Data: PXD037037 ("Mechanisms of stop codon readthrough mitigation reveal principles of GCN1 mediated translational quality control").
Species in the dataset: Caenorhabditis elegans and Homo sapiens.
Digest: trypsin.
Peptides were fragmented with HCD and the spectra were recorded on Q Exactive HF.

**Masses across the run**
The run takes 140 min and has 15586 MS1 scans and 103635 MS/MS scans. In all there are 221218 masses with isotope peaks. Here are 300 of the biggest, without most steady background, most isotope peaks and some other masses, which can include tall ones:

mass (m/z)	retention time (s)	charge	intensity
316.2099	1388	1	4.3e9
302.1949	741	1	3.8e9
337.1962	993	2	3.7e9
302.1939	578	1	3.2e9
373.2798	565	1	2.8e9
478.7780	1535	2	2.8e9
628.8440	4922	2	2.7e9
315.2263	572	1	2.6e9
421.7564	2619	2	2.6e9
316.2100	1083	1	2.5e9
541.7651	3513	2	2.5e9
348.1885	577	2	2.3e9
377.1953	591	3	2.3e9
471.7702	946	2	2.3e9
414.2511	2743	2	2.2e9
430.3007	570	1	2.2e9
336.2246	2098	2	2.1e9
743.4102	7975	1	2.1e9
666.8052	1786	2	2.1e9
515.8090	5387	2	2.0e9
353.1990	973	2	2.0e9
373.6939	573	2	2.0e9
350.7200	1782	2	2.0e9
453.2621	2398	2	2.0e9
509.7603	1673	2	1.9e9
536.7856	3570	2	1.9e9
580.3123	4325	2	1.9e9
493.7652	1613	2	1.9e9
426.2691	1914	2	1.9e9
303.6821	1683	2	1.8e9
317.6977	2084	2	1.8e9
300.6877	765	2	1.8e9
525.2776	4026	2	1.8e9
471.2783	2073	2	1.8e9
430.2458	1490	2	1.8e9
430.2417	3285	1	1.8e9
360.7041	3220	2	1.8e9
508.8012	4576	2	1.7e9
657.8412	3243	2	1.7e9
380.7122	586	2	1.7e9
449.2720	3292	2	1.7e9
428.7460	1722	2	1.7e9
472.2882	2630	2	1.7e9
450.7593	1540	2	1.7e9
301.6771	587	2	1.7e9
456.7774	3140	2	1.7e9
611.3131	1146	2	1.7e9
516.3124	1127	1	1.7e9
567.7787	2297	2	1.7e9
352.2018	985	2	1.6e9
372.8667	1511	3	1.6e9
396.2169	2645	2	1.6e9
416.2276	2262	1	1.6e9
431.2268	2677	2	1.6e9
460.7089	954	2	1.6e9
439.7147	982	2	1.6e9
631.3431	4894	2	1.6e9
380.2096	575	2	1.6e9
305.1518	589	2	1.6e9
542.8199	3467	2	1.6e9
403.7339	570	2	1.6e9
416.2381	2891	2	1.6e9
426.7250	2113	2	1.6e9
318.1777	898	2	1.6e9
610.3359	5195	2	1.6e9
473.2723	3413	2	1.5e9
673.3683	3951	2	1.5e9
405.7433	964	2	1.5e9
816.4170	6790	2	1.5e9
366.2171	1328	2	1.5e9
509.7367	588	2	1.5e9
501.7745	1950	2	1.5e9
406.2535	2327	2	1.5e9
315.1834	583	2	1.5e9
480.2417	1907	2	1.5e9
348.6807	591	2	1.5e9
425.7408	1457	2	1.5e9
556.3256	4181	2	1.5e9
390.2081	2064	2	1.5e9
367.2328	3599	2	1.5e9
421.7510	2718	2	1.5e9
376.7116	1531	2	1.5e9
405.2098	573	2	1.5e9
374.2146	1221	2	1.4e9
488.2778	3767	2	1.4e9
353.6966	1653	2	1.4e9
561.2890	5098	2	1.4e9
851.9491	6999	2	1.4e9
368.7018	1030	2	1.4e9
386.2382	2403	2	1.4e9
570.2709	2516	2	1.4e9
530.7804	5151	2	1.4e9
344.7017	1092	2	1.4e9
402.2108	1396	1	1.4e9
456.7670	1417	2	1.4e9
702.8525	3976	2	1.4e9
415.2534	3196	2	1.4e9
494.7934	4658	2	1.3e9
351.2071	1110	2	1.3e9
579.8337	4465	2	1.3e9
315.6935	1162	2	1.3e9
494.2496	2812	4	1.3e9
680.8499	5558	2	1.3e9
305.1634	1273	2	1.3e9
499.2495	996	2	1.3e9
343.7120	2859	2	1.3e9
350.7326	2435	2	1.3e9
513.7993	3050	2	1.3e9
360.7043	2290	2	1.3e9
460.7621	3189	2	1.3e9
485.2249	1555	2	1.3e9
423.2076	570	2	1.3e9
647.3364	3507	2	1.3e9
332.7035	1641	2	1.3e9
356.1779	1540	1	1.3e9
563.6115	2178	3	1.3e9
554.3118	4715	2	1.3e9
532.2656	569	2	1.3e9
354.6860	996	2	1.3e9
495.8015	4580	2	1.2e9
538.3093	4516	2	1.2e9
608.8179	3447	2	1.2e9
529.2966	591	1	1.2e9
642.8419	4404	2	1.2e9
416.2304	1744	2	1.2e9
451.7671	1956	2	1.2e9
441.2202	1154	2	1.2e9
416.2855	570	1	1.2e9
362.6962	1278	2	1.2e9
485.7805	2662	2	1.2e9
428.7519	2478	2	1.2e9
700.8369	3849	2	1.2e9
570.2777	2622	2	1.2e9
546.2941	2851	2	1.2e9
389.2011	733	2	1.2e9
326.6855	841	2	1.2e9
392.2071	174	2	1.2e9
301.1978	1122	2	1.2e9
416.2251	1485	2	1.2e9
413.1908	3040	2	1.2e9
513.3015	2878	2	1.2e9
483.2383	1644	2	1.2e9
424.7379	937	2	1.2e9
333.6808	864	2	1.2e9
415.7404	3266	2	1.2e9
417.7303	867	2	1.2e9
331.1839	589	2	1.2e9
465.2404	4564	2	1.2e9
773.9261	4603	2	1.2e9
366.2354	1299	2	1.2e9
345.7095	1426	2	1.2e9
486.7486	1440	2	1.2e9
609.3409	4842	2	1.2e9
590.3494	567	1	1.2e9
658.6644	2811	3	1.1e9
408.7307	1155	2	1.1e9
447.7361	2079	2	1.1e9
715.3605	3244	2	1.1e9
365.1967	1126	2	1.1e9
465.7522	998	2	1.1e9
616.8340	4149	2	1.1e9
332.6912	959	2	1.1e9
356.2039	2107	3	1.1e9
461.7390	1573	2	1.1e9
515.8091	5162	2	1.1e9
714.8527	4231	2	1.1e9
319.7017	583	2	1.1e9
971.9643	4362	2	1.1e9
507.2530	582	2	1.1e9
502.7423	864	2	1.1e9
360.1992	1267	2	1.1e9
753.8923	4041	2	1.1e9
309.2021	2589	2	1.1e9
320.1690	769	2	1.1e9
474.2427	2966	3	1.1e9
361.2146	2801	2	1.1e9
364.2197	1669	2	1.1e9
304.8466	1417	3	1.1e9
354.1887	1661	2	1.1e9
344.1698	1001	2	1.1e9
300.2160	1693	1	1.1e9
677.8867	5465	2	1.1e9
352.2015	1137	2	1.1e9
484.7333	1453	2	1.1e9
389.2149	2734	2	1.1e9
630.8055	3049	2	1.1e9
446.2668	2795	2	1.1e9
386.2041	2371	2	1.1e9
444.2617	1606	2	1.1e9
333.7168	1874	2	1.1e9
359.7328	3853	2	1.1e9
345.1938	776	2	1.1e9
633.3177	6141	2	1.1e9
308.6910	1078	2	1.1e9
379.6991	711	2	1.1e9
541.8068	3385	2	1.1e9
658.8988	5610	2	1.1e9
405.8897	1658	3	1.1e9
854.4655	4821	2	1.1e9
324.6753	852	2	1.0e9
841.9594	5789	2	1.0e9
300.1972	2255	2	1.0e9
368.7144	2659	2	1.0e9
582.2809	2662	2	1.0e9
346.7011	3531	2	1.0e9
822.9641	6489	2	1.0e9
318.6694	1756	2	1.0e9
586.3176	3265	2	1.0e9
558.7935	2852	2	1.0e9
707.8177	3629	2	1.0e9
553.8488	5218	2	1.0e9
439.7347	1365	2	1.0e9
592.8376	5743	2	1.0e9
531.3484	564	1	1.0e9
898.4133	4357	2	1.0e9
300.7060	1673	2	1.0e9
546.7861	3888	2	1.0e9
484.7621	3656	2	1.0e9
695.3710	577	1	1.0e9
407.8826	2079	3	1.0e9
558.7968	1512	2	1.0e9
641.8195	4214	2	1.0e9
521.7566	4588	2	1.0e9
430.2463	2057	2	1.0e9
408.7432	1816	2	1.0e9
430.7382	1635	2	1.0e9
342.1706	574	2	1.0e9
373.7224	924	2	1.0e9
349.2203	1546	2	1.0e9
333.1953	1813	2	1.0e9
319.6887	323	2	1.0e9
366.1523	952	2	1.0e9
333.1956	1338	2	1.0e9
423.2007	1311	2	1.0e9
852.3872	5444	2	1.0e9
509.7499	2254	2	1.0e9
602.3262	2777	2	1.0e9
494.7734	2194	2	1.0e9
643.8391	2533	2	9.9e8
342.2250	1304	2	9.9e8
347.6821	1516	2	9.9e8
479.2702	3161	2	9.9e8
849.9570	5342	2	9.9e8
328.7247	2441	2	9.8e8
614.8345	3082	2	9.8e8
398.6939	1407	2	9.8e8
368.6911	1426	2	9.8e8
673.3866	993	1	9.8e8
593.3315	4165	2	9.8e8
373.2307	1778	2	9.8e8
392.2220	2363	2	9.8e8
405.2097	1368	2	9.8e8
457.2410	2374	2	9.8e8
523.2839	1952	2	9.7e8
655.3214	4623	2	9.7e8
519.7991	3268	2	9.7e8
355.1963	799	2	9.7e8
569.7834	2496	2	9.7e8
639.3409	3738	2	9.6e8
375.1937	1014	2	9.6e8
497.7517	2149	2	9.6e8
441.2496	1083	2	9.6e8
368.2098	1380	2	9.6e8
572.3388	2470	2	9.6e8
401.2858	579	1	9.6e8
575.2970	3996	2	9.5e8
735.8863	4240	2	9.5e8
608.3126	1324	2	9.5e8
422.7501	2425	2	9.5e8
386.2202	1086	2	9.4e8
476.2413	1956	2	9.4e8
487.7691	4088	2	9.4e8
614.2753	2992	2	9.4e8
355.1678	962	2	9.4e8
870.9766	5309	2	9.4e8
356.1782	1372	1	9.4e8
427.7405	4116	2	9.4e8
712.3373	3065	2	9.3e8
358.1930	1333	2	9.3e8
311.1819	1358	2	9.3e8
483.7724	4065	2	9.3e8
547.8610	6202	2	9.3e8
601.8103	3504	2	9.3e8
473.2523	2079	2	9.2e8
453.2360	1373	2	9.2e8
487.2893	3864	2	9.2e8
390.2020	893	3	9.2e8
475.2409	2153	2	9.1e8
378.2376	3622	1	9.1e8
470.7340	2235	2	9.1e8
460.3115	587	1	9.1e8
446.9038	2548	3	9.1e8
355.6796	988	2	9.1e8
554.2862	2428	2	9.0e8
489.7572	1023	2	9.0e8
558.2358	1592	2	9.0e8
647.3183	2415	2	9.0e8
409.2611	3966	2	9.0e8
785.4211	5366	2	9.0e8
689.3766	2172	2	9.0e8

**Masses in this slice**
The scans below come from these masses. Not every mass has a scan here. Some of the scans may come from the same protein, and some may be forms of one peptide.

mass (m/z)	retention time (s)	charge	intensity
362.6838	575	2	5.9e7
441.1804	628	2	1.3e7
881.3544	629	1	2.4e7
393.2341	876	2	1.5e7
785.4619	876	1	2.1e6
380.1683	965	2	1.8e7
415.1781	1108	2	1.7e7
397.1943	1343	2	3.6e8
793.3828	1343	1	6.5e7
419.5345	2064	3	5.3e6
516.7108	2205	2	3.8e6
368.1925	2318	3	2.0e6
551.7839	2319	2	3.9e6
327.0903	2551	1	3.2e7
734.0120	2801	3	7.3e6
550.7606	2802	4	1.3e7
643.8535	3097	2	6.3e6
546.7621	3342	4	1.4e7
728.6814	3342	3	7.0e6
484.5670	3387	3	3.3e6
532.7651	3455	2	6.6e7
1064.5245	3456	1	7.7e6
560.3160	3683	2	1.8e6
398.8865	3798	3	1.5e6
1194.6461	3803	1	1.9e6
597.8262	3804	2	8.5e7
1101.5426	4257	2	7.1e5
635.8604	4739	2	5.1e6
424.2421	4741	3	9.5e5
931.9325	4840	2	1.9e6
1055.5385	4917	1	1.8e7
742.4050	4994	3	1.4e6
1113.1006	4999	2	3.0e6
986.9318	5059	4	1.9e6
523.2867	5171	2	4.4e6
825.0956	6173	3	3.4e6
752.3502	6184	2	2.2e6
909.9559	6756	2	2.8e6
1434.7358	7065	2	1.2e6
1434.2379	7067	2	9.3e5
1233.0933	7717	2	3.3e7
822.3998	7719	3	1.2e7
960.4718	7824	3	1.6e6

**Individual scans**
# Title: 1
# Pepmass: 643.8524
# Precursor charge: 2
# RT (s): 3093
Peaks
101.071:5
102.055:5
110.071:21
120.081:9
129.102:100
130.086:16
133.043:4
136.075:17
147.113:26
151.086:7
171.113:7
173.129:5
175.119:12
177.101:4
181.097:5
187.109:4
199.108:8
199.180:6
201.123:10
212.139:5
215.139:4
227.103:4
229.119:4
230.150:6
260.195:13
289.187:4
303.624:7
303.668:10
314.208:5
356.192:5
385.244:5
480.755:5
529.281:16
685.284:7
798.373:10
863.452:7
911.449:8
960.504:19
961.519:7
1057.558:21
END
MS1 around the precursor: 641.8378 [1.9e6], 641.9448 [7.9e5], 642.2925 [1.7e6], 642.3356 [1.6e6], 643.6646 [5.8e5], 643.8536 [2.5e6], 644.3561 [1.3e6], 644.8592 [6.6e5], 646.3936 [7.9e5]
Best match: KTPPTMEEILK
Match confidence: 99%
Fragment matches:
147.113: y1
260.195: y2
863.452: y7
960.504: y8
480.755: y8++
1057.558: y9
529.281: y9++
230.150: b2
129.102: y1-H2O
130.086: y1-NH3
212.139: b2-H2O
685.284: internal PPTMEE
102.055: Imm-E

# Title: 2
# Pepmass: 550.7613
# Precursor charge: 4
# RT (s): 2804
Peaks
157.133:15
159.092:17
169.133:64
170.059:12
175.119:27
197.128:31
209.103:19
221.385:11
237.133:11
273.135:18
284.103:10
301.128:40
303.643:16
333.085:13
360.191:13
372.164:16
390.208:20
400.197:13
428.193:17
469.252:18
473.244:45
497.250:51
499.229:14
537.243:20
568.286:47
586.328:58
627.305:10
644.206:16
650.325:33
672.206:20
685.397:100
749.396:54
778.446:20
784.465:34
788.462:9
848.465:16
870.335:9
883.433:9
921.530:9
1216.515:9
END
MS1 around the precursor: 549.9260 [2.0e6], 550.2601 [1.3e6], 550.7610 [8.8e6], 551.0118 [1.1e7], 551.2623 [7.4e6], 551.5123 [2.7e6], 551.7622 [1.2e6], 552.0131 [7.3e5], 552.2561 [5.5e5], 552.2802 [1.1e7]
Best match: PVYHALSDC(cam)GDHVVIM(ox)NTR
Match confidence: 99%
Fragment matches:
175.119: y1
390.208: y3
537.243: y4
650.325: y5
749.396: y6
848.465: y7
197.128: b2
360.191: b3
497.250: b4
568.286: b5
883.433: b8
473.244: y4-CH4SO
586.328: y5-CH4SO
685.397: y6-CH4SO
784.465: y7-CH4SO
921.530: y8-CH4SO
169.133: a2
469.252: a4
333.085: internal DC(cam)G
372.164: internal YHA
400.197: internal VYH

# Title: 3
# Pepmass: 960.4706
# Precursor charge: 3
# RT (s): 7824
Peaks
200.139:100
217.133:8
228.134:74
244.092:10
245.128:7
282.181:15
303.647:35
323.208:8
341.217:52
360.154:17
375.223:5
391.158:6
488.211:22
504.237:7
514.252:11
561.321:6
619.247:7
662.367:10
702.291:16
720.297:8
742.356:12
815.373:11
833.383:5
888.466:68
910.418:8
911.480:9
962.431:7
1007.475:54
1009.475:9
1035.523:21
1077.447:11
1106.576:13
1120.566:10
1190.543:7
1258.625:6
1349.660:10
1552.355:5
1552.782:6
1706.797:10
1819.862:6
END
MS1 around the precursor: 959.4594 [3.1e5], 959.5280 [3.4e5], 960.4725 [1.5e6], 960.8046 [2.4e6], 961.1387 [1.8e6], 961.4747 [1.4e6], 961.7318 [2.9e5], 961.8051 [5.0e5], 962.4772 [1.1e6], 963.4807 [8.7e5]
Best match: NLIPFDQMTIEDLNEAFPETK(cm)LDK
Match confidence: 40%
Fragment matches:
375.223: y3
561.321: y4
662.367: y5
888.466: y7
1035.523: y8
1106.576: y9
1349.660: y11
1706.797: y14
1819.862: y15
228.134: b2
341.217: b3
323.208: b3-H2O
200.139: a2
217.133: internal PF-CO
244.092: internal DQ
245.128: internal PF
360.154: internal PFD
391.158: internal FDQ
488.211: internal PFDQ
514.252: internal PETK(cm)
720.297: internal PFDQMT
742.356: internal PETK(cm)LD

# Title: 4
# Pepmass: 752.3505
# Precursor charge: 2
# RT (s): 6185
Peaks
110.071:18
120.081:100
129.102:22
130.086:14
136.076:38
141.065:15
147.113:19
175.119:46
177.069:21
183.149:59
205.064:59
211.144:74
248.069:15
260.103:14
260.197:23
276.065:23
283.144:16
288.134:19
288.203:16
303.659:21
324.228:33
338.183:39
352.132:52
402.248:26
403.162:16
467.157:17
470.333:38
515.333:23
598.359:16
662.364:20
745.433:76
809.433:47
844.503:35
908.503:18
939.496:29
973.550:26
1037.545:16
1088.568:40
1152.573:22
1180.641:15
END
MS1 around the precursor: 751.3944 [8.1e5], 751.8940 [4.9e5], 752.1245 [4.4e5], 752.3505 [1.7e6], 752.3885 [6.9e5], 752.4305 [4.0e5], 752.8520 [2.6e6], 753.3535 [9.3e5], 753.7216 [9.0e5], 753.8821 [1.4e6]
Best match: M(ox)GFDEVFM(ox)INLR
Match confidence: 99%
Fragment matches:
175.119: y1
288.203: y2
402.248: y3
515.333: y4
662.364: y5
809.433: y6
908.503: y7
1037.545: y8
1152.573: y9
205.064: b2
352.132: b3
467.157: b4
745.433: y6-CH4SO
844.503: y7-CH4SO
973.550: y8-CH4SO
1088.568: y9-CH4SO
141.065: b2-CH4SO
288.134: b3-CH4SO
403.162: b4-CH4SO
177.069: a2
120.081: Imm-F

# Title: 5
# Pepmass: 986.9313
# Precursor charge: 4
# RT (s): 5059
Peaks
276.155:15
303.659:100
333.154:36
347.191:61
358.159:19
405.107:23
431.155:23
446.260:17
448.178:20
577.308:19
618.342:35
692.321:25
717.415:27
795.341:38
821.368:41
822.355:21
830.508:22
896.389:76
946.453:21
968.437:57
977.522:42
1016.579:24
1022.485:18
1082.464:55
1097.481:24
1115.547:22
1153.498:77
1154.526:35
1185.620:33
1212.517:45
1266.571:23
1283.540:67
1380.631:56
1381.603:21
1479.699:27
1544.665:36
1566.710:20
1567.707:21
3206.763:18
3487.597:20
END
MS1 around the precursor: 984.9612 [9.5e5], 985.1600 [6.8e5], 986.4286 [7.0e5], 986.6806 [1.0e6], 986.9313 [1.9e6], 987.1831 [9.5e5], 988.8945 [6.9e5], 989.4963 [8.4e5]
Best match: LPLPDDREDGELEEGELEDDGAEETQDTSGGPERSR selected as M+2
Match confidence: 60%
Fragment matches:
946.453: y9
896.389: y17++
1479.699: b13
1153.498: b21-H2O++

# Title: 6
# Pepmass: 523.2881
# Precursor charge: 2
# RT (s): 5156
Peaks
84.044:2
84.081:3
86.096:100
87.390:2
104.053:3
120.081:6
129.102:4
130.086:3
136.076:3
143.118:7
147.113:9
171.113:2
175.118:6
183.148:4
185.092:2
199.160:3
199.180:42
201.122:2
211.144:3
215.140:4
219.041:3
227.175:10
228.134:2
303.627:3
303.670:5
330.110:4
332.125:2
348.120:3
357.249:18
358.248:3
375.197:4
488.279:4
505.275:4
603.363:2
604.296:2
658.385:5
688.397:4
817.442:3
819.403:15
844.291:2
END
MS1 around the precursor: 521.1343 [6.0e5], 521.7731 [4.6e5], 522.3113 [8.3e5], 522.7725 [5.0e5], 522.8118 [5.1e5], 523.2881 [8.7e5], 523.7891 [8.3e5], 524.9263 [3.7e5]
Best match: LLAQDNMIK
Match confidence: 80%
Fragment matches:
147.113: y1
505.275: y4
819.403: y7
227.175: b2
129.102: y1-H2O
130.086: y1-NH3
199.180: a2
84.044: Imm-Q-NH3
84.081: Imm-K-NH3
86.096: Imm-L/I
104.053: Imm-M

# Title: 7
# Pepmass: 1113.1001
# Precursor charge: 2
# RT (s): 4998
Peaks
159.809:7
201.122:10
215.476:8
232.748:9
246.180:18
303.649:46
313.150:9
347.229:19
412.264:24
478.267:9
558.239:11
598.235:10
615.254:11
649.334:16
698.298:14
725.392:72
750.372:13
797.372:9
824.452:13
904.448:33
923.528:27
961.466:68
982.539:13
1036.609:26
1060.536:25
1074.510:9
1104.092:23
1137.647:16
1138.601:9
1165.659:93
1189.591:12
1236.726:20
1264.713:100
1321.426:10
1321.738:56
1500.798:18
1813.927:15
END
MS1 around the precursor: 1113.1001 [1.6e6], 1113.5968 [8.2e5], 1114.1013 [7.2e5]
Best match: AALRPTDVVLEVGPGTGNMTVK
Match confidence: 99%
Fragment matches:
246.180: y2
347.229: y3
478.267: y4
649.334: y6
750.372: y7
904.448: y9
961.466: y10
1060.536: y11
1189.591: y12
1500.798: y15
1813.927: y18
412.264: b4
725.392: b7
824.452: b8
923.528: b9
1036.609: b10
1165.659: b11
1264.713: b12
1321.738: b13
1236.726: a12
1104.092: prec-H2O++
201.122: internal TV
313.150: internal GPGT

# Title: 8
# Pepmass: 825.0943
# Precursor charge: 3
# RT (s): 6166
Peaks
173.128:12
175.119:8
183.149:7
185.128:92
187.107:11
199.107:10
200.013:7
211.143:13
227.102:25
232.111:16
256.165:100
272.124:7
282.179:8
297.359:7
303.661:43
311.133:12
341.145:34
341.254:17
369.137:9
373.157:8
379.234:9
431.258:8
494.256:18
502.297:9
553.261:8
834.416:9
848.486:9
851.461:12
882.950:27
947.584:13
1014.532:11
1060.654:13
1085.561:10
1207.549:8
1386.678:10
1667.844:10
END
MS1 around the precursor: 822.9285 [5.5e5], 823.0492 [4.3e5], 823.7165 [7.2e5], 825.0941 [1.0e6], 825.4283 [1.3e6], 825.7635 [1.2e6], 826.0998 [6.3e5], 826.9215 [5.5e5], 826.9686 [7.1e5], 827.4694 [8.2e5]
Best match: LAALPENPPAIDWAYYK(cm)ANVAK
Match confidence: 40%
Fragment matches:
431.258: y4
502.297: y5
851.461: y7
1014.532: y8
1085.561: y9
1386.678: y11
1667.844: y14
834.416: y14++
882.950: y15++
185.128: b2
256.165: b3
183.149: internal LP-CO
199.107: internal PE-CO
211.143: internal LP
227.102: internal PE
282.179: internal ALP
341.145: internal PEN
379.234: internal PPAI
494.256: internal PPAID

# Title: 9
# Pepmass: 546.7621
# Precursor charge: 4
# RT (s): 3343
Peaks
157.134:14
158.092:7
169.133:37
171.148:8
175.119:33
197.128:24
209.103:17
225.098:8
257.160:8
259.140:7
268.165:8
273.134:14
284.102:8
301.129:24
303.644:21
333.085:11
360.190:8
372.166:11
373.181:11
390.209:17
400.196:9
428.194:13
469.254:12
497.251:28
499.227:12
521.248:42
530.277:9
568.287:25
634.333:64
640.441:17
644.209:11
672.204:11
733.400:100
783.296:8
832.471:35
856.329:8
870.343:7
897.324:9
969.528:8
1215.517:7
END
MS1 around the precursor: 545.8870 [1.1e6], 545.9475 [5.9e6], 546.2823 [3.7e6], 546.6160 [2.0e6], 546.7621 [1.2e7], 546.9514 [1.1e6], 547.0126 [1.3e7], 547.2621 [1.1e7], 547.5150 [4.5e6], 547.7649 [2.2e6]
Relative to scan 2, this peptide measures about 16.00 Da lighter. Shared peaks include that scan's b2, b3, b4, b5, y1 and y3. Moved by the same mass: that scan's y4 to 521.248, y5 to 634.333, y6 to 733.400, y7 to 832.471.
Best match: PVYHALSDC(cam)GDHVVIMNTR
Match confidence: 99%
Fragment matches:
175.119: y1
390.209: y3
521.248: y4
634.333: y5
733.400: y6
832.471: y7
969.528: y8
197.128: b2
360.190: b3
497.251: b4
568.287: b5
1215.517: b11
158.092: y1-NH3
259.140: y2-NH3
373.181: y3-NH3
169.133: a2
469.254: a4
209.103: internal HA
273.134: internal YH-CO
301.129: internal YH
333.085: internal DC(cam)G
372.166: internal YHA
400.196: internal VYH

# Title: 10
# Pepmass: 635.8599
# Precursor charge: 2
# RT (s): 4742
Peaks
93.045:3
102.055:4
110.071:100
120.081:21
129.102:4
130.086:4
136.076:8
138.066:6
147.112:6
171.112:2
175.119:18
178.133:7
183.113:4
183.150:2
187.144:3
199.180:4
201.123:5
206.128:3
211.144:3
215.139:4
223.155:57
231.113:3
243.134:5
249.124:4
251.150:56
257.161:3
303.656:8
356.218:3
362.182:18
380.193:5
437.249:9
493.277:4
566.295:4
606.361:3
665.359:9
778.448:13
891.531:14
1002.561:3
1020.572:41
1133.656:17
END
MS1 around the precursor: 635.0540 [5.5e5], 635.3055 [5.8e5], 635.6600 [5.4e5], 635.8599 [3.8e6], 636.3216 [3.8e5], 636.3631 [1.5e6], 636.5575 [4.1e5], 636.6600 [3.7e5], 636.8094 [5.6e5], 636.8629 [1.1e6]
Best match: HLELLVEYVR
Match confidence: 99%
Fragment matches:
175.119: y1
437.249: y3
566.295: y4
665.359: y5
778.448: y6
891.531: y7
1020.572: y8
1133.656: y9
251.150: b2
380.193: b3
493.277: b4
606.361: b5
257.161: y2-NH3
1002.561: y8-H2O
362.182: b3-H2O
223.155: a2
215.139: internal LE-CO
243.134: internal LE
356.218: internal LEL
102.055: Imm-E
110.071: Imm-H
136.076: Imm-Y

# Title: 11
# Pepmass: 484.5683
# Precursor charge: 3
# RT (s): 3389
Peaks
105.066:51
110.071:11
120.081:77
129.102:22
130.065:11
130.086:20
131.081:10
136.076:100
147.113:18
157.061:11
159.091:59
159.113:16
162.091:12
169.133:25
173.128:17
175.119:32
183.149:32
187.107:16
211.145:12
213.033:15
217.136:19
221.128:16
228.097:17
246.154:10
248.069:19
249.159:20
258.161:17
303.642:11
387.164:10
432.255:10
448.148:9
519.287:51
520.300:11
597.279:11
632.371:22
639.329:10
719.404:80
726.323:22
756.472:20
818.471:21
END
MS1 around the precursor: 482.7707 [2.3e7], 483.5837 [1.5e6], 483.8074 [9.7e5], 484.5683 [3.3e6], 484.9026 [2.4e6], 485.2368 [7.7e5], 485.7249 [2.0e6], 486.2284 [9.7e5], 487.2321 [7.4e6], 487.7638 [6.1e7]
Best match: SC(cam)AEWVSLSK(cm)AR
Match confidence: 75%
Fragment matches:
175.119: y1
246.154: y2
432.255: y3
519.287: y4
632.371: y5
719.404: y6
818.471: y7
248.069: b2
448.148: b4
387.164: internal AEW
159.091: Imm-W

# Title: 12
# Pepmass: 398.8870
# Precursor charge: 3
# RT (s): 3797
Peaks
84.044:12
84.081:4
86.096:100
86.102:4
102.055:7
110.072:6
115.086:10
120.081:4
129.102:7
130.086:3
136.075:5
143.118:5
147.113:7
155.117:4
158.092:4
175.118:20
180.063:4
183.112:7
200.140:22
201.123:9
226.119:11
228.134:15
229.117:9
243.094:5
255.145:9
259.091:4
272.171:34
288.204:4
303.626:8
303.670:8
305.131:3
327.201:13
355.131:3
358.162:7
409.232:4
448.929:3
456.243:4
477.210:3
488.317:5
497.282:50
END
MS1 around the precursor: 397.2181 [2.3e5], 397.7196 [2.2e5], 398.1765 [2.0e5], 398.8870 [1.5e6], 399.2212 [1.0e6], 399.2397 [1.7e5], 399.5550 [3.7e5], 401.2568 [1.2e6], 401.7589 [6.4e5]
Best match: NLVEELPQPR
Match confidence: 99%
Fragment matches:
175.118: y1
272.171: y2
497.282: y4
228.134: b2
327.201: b3
456.243: b4
158.092: y1-NH3
255.145: y2-NH3
200.140: a2
201.123: internal VE-CO
226.119: internal PQ
229.117: internal VE
259.091: internal EE
358.162: internal VEE
84.044: Imm-E-H2O
86.096: Imm-L/I
102.055: Imm-E

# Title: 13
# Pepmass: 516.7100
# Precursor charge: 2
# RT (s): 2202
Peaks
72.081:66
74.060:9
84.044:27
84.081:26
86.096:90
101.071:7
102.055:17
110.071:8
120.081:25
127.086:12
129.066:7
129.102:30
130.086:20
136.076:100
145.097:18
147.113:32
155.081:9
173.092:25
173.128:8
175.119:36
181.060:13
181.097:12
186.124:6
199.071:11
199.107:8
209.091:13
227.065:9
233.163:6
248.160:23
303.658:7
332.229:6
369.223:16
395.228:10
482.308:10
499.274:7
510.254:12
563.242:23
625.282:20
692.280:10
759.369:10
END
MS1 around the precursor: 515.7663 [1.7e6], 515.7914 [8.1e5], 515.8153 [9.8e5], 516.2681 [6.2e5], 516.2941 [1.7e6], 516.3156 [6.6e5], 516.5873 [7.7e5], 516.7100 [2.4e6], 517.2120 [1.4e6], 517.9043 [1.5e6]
Best match: EDYDDFTK
Match confidence: 99%
Fragment matches:
147.113: y1
248.160: y2
395.228: y3
510.254: y4
625.282: y5
129.102: y1-H2O
130.086: y1-NH3
227.065: b2-H2O
102.055: a1
74.060: Imm-T
84.044: Imm-E-H2O
84.081: Imm-K-NH3
120.081: Imm-F
136.076: Imm-Y

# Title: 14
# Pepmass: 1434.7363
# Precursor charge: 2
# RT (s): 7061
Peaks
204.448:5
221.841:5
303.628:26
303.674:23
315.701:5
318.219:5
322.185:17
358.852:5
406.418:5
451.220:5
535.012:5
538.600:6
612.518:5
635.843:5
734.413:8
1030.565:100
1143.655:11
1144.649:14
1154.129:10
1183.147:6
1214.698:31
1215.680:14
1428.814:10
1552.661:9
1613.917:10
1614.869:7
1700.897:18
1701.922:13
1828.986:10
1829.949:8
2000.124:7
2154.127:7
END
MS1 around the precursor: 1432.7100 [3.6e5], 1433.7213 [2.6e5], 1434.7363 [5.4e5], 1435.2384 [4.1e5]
Best match: GGGGFGAGPGPGGLQSGQTIALPAQGLIEFR selected as M+1
Match confidence: 75%
Not ruled out: GGGGFGAGPGPGGLQSGQ(deam)TIALPAQGLIEFR - 10%
Deamidation and a 13C precursor both add about 1 Da.
Fragment matches (first sequence):
322.185: y2
734.413: y6
1030.565: y9
1143.655: y10
1214.698: y11
1428.814: y13
1613.917: y15
1828.986: y17
1154.129: y23++
1144.649: y10 13C

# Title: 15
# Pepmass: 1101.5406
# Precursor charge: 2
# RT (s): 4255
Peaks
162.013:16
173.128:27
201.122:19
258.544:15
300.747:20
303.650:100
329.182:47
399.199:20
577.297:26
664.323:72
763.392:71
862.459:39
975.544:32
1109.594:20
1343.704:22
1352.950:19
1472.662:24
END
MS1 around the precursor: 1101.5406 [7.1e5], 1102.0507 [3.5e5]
Best match: SLQYSNTGDM(ox)ILVVSGSSQAK selected as M+1
Match confidence: 90%
Fragment matches:
577.297: y6
664.323: y7
763.392: y8
862.459: y9
975.544: y10
201.122: b2
329.182: b3
1343.704: y14-CH4SO
173.128: a2

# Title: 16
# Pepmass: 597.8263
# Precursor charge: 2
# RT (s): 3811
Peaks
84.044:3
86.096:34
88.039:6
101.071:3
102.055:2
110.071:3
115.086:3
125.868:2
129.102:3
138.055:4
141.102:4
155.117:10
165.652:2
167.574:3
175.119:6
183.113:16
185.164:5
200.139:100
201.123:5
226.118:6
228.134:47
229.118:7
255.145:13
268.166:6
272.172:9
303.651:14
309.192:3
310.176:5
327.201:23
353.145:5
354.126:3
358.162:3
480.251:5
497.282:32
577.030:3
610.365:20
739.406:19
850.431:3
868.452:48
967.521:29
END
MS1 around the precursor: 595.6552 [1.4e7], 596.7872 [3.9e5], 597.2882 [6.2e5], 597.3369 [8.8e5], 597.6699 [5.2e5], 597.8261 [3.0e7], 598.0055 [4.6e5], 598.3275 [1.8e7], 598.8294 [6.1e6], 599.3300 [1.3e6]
Same neutral mass as scan 12, at another charge and at about the same time. Recurring here: scan 12's b2, b3, y1, y2 and y4.
Best match: NLVEELPQPR
Match confidence: 99%
Fragment matches:
175.119: y1
272.172: y2
497.282: y4
610.365: y5
739.406: y6
868.452: y7
967.521: y8
228.134: b2
327.201: b3
255.145: y2-NH3
480.251: y4-NH3
850.431: y7-H2O
309.192: b3-H2O
310.176: b3-NH3
200.139: a2
201.123: internal VE-CO
226.118: internal PQ
229.118: internal VE
358.162: internal VEE
84.044: Imm-E-H2O
86.096: Imm-L/I
101.071: Imm-Q
102.055: Imm-E

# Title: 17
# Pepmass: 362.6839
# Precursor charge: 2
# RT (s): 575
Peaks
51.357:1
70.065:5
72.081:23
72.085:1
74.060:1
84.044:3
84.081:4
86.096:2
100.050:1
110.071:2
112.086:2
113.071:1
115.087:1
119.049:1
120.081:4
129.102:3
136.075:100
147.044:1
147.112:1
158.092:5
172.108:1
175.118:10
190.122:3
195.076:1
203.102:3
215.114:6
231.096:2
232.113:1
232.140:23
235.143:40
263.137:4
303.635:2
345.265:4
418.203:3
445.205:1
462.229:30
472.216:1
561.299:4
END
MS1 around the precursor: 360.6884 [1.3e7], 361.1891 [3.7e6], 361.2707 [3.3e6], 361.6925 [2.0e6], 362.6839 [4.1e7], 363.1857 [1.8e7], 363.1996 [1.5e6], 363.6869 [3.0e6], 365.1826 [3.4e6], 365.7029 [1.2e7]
Best match: YVNSGGK
Match confidence: 85%
Fragment matches:
147.112: y1
462.229: y5
561.299: y6
263.137: b2
129.102: y1-H2O
445.205: y5-NH3
235.143: a2
72.081: Imm-V
84.081: Imm-K-NH3
136.075: Imm-Y

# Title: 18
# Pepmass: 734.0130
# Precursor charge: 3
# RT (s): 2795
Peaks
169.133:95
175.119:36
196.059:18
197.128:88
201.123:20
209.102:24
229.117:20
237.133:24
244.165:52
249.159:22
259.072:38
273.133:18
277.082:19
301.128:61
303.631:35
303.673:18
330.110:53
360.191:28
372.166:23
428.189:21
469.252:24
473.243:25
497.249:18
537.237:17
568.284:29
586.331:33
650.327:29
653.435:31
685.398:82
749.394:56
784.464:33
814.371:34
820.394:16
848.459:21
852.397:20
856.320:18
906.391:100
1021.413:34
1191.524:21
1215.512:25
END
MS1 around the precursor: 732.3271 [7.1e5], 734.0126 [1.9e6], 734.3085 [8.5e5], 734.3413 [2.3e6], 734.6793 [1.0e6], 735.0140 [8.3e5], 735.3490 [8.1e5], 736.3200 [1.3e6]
The same neutral mass as scan 2, at another charge and at about the same time. Recurring here: scan 2's b3, b4, b5, y1, y4, y5, y6 and y7.
Best match: PVYHALSDC(cam)GDHVVIM(ox)NTR
Match confidence: 99%
Fragment matches:
175.119: y1
537.237: y4
650.327: y5
749.394: y6
848.459: y7
852.397: y15++
197.128: b2
360.191: b3
497.249: b4
568.284: b5
1215.512: b11
473.243: y4-CH4SO
586.331: y5-CH4SO
685.398: y6-CH4SO
784.464: y7-CH4SO
820.394: y15-CH4SO++
169.133: a2
469.252: a4
372.166: internal YHA

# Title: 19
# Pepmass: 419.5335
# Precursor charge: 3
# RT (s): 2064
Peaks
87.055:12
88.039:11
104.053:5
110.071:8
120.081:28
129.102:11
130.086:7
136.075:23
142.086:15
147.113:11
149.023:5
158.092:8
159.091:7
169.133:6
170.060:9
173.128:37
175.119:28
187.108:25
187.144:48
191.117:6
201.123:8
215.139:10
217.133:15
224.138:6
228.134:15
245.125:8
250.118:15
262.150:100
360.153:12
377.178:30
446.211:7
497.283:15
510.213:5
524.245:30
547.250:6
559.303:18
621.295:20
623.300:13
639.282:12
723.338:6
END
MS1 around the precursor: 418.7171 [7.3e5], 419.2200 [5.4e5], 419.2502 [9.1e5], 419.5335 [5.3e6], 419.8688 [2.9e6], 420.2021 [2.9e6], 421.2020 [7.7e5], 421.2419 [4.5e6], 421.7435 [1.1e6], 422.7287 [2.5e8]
Best match: NYK(cm)TAPFDSR
Match confidence: 70%
Fragment matches:
175.119: y1
262.150: y2
377.178: y3
524.245: y4
621.295: y5
158.092: y1-NH3
245.125: y2-NH3
360.153: y3-NH3
547.250: b4-H2O
87.055: a1
250.118: a2
88.039: Imm-D
120.081: Imm-F
136.075: Imm-Y

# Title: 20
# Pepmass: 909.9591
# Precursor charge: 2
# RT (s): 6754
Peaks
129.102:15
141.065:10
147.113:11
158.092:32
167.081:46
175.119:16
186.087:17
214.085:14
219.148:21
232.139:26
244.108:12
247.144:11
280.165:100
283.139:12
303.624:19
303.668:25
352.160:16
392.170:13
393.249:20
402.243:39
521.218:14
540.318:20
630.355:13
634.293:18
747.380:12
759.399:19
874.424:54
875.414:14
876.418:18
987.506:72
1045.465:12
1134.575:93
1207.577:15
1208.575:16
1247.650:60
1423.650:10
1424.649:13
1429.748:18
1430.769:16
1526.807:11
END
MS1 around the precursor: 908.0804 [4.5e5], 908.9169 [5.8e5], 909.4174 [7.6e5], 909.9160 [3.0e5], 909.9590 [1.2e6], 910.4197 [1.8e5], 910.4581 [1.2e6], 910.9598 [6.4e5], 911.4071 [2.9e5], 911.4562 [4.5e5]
Best match: NSPC(cam)ILFIDEIDAVGR
Match confidence: 90%
Fragment matches:
175.119: y1
232.139: y2
402.243: y4
630.355: y6
759.399: y7
874.424: y8
987.506: y9
1134.575: y10
1247.650: y11
158.092: y1-NH3
Likely also present: VFM(ox)TDSMLELLEC(cam)GR (2+, m/z 908.92): b2 247.144, y3 392.170, y5 634.293, y6 747.380, y7 876.418, y10 1207.577, y12 1423.650

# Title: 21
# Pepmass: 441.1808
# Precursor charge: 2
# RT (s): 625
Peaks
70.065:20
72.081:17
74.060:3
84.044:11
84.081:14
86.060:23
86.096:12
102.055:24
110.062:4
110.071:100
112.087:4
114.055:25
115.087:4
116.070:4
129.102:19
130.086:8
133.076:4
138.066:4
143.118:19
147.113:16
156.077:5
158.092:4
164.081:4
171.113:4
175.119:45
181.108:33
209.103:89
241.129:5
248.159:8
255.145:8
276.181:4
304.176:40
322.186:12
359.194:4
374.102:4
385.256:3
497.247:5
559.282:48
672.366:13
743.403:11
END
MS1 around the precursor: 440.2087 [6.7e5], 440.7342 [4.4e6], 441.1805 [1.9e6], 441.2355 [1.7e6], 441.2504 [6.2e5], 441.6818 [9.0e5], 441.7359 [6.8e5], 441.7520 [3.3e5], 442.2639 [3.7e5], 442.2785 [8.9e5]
Best match: (ac)-AEDM(ox)ETK
Match confidence: 90%
Fragment matches:
147.113: y1
248.159: y2
114.055: b1
129.102: y1-H2O
130.086: y1-NH3
359.194: y3-H2O
86.060: a1
74.060: Imm-T
84.044: Imm-E-H2O
84.081: Imm-K-NH3
102.055: Imm-E
Likely also present: HAIPSAER (2+, m/z 440.73): y1 175.119, b2 209.103, b3 322.186, y5 559.282, y6 672.366, y7 743.403

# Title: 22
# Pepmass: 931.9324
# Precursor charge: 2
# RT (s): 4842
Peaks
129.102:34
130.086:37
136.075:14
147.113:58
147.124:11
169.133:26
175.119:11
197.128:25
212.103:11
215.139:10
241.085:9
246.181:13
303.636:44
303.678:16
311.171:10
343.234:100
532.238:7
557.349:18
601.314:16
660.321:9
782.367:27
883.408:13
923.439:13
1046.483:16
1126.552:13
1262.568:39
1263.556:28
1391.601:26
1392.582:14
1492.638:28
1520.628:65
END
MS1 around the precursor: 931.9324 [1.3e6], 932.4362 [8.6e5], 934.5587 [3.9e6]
Best match: none found

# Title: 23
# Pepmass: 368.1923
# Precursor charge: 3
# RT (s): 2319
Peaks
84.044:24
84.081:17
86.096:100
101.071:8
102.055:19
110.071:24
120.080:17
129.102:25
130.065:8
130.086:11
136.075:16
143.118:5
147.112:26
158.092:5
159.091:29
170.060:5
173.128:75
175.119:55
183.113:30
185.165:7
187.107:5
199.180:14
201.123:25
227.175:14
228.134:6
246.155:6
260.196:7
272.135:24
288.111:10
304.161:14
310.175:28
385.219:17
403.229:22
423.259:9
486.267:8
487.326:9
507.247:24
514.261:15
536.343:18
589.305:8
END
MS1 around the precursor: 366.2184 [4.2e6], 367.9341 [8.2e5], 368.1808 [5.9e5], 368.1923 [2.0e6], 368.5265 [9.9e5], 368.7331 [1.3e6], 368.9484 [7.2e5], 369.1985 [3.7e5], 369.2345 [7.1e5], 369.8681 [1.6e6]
Best match: RDLEWVER
Match confidence: 99%
Fragment matches:
175.119: y1
304.161: y2
403.229: y3
589.305: y4
272.135: b2
385.219: b3
514.261: b4
158.092: y1-NH3
486.267: a4
84.044: Imm-E-H2O
86.096: Imm-L/I
102.055: Imm-E
159.091: Imm-W

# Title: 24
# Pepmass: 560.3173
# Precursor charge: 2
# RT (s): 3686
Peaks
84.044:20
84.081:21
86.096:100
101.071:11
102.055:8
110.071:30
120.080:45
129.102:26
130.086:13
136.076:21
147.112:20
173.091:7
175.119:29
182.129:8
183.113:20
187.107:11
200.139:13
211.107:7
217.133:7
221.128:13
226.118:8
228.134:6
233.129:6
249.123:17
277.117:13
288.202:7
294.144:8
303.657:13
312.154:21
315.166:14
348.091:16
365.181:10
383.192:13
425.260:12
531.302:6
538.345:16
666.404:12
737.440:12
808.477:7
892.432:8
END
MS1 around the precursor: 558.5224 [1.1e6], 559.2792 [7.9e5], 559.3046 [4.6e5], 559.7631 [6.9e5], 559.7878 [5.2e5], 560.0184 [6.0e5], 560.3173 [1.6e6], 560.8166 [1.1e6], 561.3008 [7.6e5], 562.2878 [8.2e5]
Best match: (pyro)-QVTAAQLHLR
Match confidence: 99%
Fragment matches:
175.119: y1
288.202: y2
425.260: y3
538.345: y4
666.404: y5
737.440: y6
808.477: y7
211.107: b2
312.154: b3
383.192: b4
294.144: b3-H2O
365.181: b4-H2O
84.044: a1
183.113: a2
173.091: internal TA
86.096: Imm-L/I
101.071: Imm-Q
110.071: Imm-H

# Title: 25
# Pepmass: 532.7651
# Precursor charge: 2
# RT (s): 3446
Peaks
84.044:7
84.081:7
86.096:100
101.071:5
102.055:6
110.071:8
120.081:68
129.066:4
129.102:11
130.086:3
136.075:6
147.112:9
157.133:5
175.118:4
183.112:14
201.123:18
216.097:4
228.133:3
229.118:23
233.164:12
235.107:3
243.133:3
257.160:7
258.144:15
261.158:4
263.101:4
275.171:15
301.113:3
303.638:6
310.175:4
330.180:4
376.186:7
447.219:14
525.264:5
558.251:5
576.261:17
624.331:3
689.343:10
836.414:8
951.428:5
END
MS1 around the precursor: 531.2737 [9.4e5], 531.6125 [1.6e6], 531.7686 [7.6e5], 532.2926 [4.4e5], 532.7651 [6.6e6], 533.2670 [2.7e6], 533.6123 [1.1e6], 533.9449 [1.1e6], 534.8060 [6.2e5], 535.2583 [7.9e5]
Best match: LDFLEGDQK
Match confidence: 99%
Fragment matches:
147.112: y1
275.171: y2
447.219: y4
576.261: y5
689.343: y6
836.414: y7
229.118: b2
376.186: b3
129.102: y1-H2O
130.086: y1-NH3
257.160: y2-H2O
258.144: y2-NH3
558.251: y5-H2O
201.123: a2
233.164: internal FL-CO
235.107: internal DF-CO
243.133: internal LE
261.158: internal FL
263.101: internal DF
301.113: internal GDQ
84.044: Imm-E-H2O
84.081: Imm-K-NH3
86.096: Imm-L/I
101.071: Imm-Q
102.055: Imm-E
120.081: Imm-F

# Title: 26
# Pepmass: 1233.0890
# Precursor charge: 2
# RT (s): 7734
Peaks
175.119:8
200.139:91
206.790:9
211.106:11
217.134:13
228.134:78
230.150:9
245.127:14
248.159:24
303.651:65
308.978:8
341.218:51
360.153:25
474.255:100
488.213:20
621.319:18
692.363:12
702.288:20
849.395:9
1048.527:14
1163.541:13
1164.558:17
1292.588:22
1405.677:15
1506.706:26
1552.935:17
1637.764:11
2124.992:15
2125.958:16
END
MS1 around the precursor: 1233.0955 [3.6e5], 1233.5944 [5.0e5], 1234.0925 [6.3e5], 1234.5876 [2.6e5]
Best match: NLIPFDQMTIEDLNEAFPETK
Match confidence: 90%
Fragment matches:
248.159: y2
474.255: y4
621.319: y5
692.363: y6
1048.527: y9
1163.541: y10
1292.588: y11
1405.677: y12
1506.706: y13
1637.764: y14
2124.992: y18
228.134: b2
341.218: b3
230.150: y2-H2O
211.106: b2-NH3
200.139: a2
217.134: internal PF-CO
245.127: internal PF
360.153: internal PFD
488.213: internal PFDQ

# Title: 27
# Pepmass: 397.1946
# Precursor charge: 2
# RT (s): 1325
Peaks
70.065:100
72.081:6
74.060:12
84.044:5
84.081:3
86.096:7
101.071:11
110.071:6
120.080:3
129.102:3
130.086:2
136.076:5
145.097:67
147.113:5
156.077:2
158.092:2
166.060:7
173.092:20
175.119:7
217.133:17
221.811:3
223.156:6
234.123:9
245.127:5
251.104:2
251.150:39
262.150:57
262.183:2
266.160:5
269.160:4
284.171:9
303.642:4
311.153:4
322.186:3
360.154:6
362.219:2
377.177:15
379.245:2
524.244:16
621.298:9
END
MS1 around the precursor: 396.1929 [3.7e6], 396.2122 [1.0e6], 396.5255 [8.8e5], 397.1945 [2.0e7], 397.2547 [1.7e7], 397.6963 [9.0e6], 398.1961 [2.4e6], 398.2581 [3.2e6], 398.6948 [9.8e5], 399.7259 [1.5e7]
Best match: TAPFDSR
Match confidence: 99%
Fragment matches:
175.119: y1
262.150: y2
377.177: y3
524.244: y4
621.298: y5
311.153: y5++
173.092: b2
158.092: y1-NH3
245.127: y2-NH3
360.154: y3-NH3
74.060: a1
145.097: a2
70.065: Imm-P
120.080: Imm-F

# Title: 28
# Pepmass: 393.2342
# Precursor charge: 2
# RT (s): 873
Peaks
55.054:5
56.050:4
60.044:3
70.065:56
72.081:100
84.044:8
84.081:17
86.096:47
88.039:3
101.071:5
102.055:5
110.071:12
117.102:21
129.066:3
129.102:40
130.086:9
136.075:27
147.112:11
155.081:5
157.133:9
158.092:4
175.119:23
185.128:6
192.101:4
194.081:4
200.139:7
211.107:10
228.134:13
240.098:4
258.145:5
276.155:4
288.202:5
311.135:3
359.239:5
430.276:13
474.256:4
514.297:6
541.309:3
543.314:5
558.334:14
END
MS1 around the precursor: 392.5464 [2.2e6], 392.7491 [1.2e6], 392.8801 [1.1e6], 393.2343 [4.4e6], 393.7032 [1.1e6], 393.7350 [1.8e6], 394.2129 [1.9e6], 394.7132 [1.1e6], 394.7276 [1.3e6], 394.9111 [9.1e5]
Best match: VQQAALR
Match confidence: 99%
Fragment matches:
175.119: y1
288.202: y2
359.239: y3
430.276: y4
558.334: y5
228.134: b2
158.092: y1-NH3
541.309: y5-NH3
211.107: b2-NH3
200.139: a2
157.133: internal AL-CO
185.128: internal AL
72.081: Imm-V
84.044: Imm-Q-NH3
86.096: Imm-L/I
101.071: Imm-Q

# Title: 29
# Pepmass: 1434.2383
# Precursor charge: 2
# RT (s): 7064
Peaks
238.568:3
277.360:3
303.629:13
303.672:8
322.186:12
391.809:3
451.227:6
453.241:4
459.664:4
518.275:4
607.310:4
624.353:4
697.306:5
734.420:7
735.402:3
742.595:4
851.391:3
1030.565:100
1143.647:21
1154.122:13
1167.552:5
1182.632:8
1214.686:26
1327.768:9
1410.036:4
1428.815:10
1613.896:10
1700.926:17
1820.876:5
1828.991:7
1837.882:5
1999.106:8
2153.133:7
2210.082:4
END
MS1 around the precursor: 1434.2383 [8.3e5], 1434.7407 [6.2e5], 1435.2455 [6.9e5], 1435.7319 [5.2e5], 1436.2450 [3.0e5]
Best match: GGGGFGAGPGPGGLQSGQTIALPAQGLIEFR
Match confidence: 99%
Fragment matches:
322.186: y2
451.227: y3
734.420: y6
1030.565: y9
1143.647: y10
1214.686: y11
1327.768: y12
1428.815: y13
1613.896: y15
1700.926: y16
1828.991: y17
1999.106: y19
1154.122: y23++
1182.632: y24++
1167.552: b15
697.306: b10-H2O
1820.876: b22-NH3
453.241: internal PGGLQ

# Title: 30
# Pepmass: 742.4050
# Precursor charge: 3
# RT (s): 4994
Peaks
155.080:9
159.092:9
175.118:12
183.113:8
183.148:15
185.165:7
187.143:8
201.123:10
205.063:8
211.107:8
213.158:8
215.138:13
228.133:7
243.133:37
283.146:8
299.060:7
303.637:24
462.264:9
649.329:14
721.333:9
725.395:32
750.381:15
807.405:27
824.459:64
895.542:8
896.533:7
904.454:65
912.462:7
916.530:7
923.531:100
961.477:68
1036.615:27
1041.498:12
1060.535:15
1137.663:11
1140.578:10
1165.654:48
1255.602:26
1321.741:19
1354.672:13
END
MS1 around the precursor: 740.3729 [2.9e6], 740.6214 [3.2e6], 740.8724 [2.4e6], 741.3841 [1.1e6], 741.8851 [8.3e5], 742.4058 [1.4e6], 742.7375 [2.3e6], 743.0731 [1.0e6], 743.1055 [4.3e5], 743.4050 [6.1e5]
The same neutral mass as scan 7, at another charge and at about the same time. Recurring here: scan 7's b10, b11, b13, y6, y7, y9, y10 and y11.
Best match: AALRPTDVVLEVGPGTGNMTVK
Match confidence: 90%
Fragment matches:
649.329: y6
750.381: y7
807.405: y8
904.454: y9
961.477: y10
1060.535: y11
725.395: b7
824.459: b8
923.531: b9
462.264: b9++
1036.615: b10
1165.654: b11
1321.741: b13
1137.663: a11
155.080: internal GP
183.113: internal TV-H2O
185.165: internal VL-CO
201.123: internal TV
213.158: internal VL
215.138: internal LE-CO
243.133: internal LE

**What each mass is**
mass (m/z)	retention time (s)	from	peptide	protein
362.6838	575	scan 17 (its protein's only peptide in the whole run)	YVNSGGK	ZZEF1 (rests on one peptide)
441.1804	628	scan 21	(ac)-AEDM(ox)ETK	COX6B1
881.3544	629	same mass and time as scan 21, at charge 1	(ac)-AEDM(ox)ETK	COX6B1
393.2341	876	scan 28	VQQAALR	NOP53
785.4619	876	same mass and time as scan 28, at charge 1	VQQAALR	NOP53
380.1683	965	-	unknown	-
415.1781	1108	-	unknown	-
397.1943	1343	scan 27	TAPFDSR	COX6B1
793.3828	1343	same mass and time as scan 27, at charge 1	TAPFDSR	COX6B1
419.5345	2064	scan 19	NYK(cm)TAPFDSR (uncertain)	COX6B1, if the peptide is right
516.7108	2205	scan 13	EDYDDFTK	ZC3H4
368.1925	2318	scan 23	RDLEWVER	EBNA1BP2
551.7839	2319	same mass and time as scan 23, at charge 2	RDLEWVER	EBNA1BP2
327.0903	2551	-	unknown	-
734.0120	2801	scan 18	PVYHALSDC(cam)GDHVVIM(ox)NTR	MRPL13
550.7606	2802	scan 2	PVYHALSDC(cam)GDHVVIM(ox)NTR	MRPL13
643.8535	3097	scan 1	KTPPTMEEILK	NDUFAF2
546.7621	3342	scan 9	PVYHALSDC(cam)GDHVVIMNTR	MRPL13
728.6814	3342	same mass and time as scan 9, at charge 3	PVYHALSDC(cam)GDHVVIMNTR	MRPL13
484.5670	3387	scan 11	SC(cam)AEWVSLSK(cm)AR (uncertain)	ATP5PD, if the peptide is right
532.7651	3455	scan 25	LDFLEGDQK	EBNA1BP2
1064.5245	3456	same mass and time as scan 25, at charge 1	LDFLEGDQK	EBNA1BP2
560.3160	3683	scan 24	(pyro)-QVTAAQLHLR	MRPL13
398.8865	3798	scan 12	NLVEELPQPR	MRPL13
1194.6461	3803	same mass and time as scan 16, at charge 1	NLVEELPQPR	MRPL13
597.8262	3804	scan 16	NLVEELPQPR	MRPL13
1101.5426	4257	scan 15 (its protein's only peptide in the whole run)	SLQYSNTGDM(ox)ILVVSGSSQAK selected as M+1	WDR70 (rests on one peptide)
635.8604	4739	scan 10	HLELLVEYVR	UQCC1
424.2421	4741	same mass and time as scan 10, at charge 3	HLELLVEYVR	UQCC1
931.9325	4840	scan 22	unknown	-
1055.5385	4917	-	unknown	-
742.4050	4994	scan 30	AALRPTDVVLEVGPGTGNMTVK	DIMT1
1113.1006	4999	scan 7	AALRPTDVVLEVGPGTGNMTVK	DIMT1
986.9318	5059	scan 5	LPLPDDREDGELEEGELEDDGAEETQDTSGGPERSR selected as M+2 (uncertain)	ZC3H4, if the peptide is right
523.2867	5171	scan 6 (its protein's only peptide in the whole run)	LLAQDNMIK (uncertain)	pmp-1, if the peptide is right (rests on one peptide)
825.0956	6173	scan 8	LAALPENPPAIDWAYYK(cm)ANVAK (only a guess)	ATP5PD, if the peptide is right
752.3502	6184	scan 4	M(ox)GFDEVFM(ox)INLR	COLGALT1
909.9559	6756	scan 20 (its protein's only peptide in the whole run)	NSPC(cam)ILFIDEIDAVGR	spg-7 (rests on one peptide)
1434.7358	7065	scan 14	GGGGFGAGPGPGGLQSGQTIALPAQGLIEFR selected as M+1 (uncertain)	PURB
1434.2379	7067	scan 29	GGGGFGAGPGPGGLQSGQTIALPAQGLIEFR	PURB
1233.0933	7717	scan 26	NLIPFDQMTIEDLNEAFPETK	ATP5PD
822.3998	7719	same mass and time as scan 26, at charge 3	NLIPFDQMTIEDLNEAFPETK	ATP5PD
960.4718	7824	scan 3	NLIPFDQMTIEDLNEAFPETK(cm)LDK (only a guess)	ATP5PD, if the peptide is right

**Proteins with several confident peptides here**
- Scans 2, 9, 12, 16, 18 and 24: 3 peptides of Large ribosomal subunit protein uL13m (MRPL13, Q9BYD1, Homo sapiens). These scans cover residues 45-63, 89-98 and 140-149 of its 178 residues.
- Scans 21 and 27: 2 peptides of Cytochrome c oxidase subunit 6B1 (COX6B1, P14854, Homo sapiens). These scans cover residues 2-8 and 14-20 of its 86 residues. Scan 19 may belong here too.
- Scans 23 and 25: 2 peptides of Probable rRNA-processing protein EBP2 (EBNA1BP2, Q99848, Homo sapiens). These scans cover residues 62-69 and 210-218 of its 306 residues.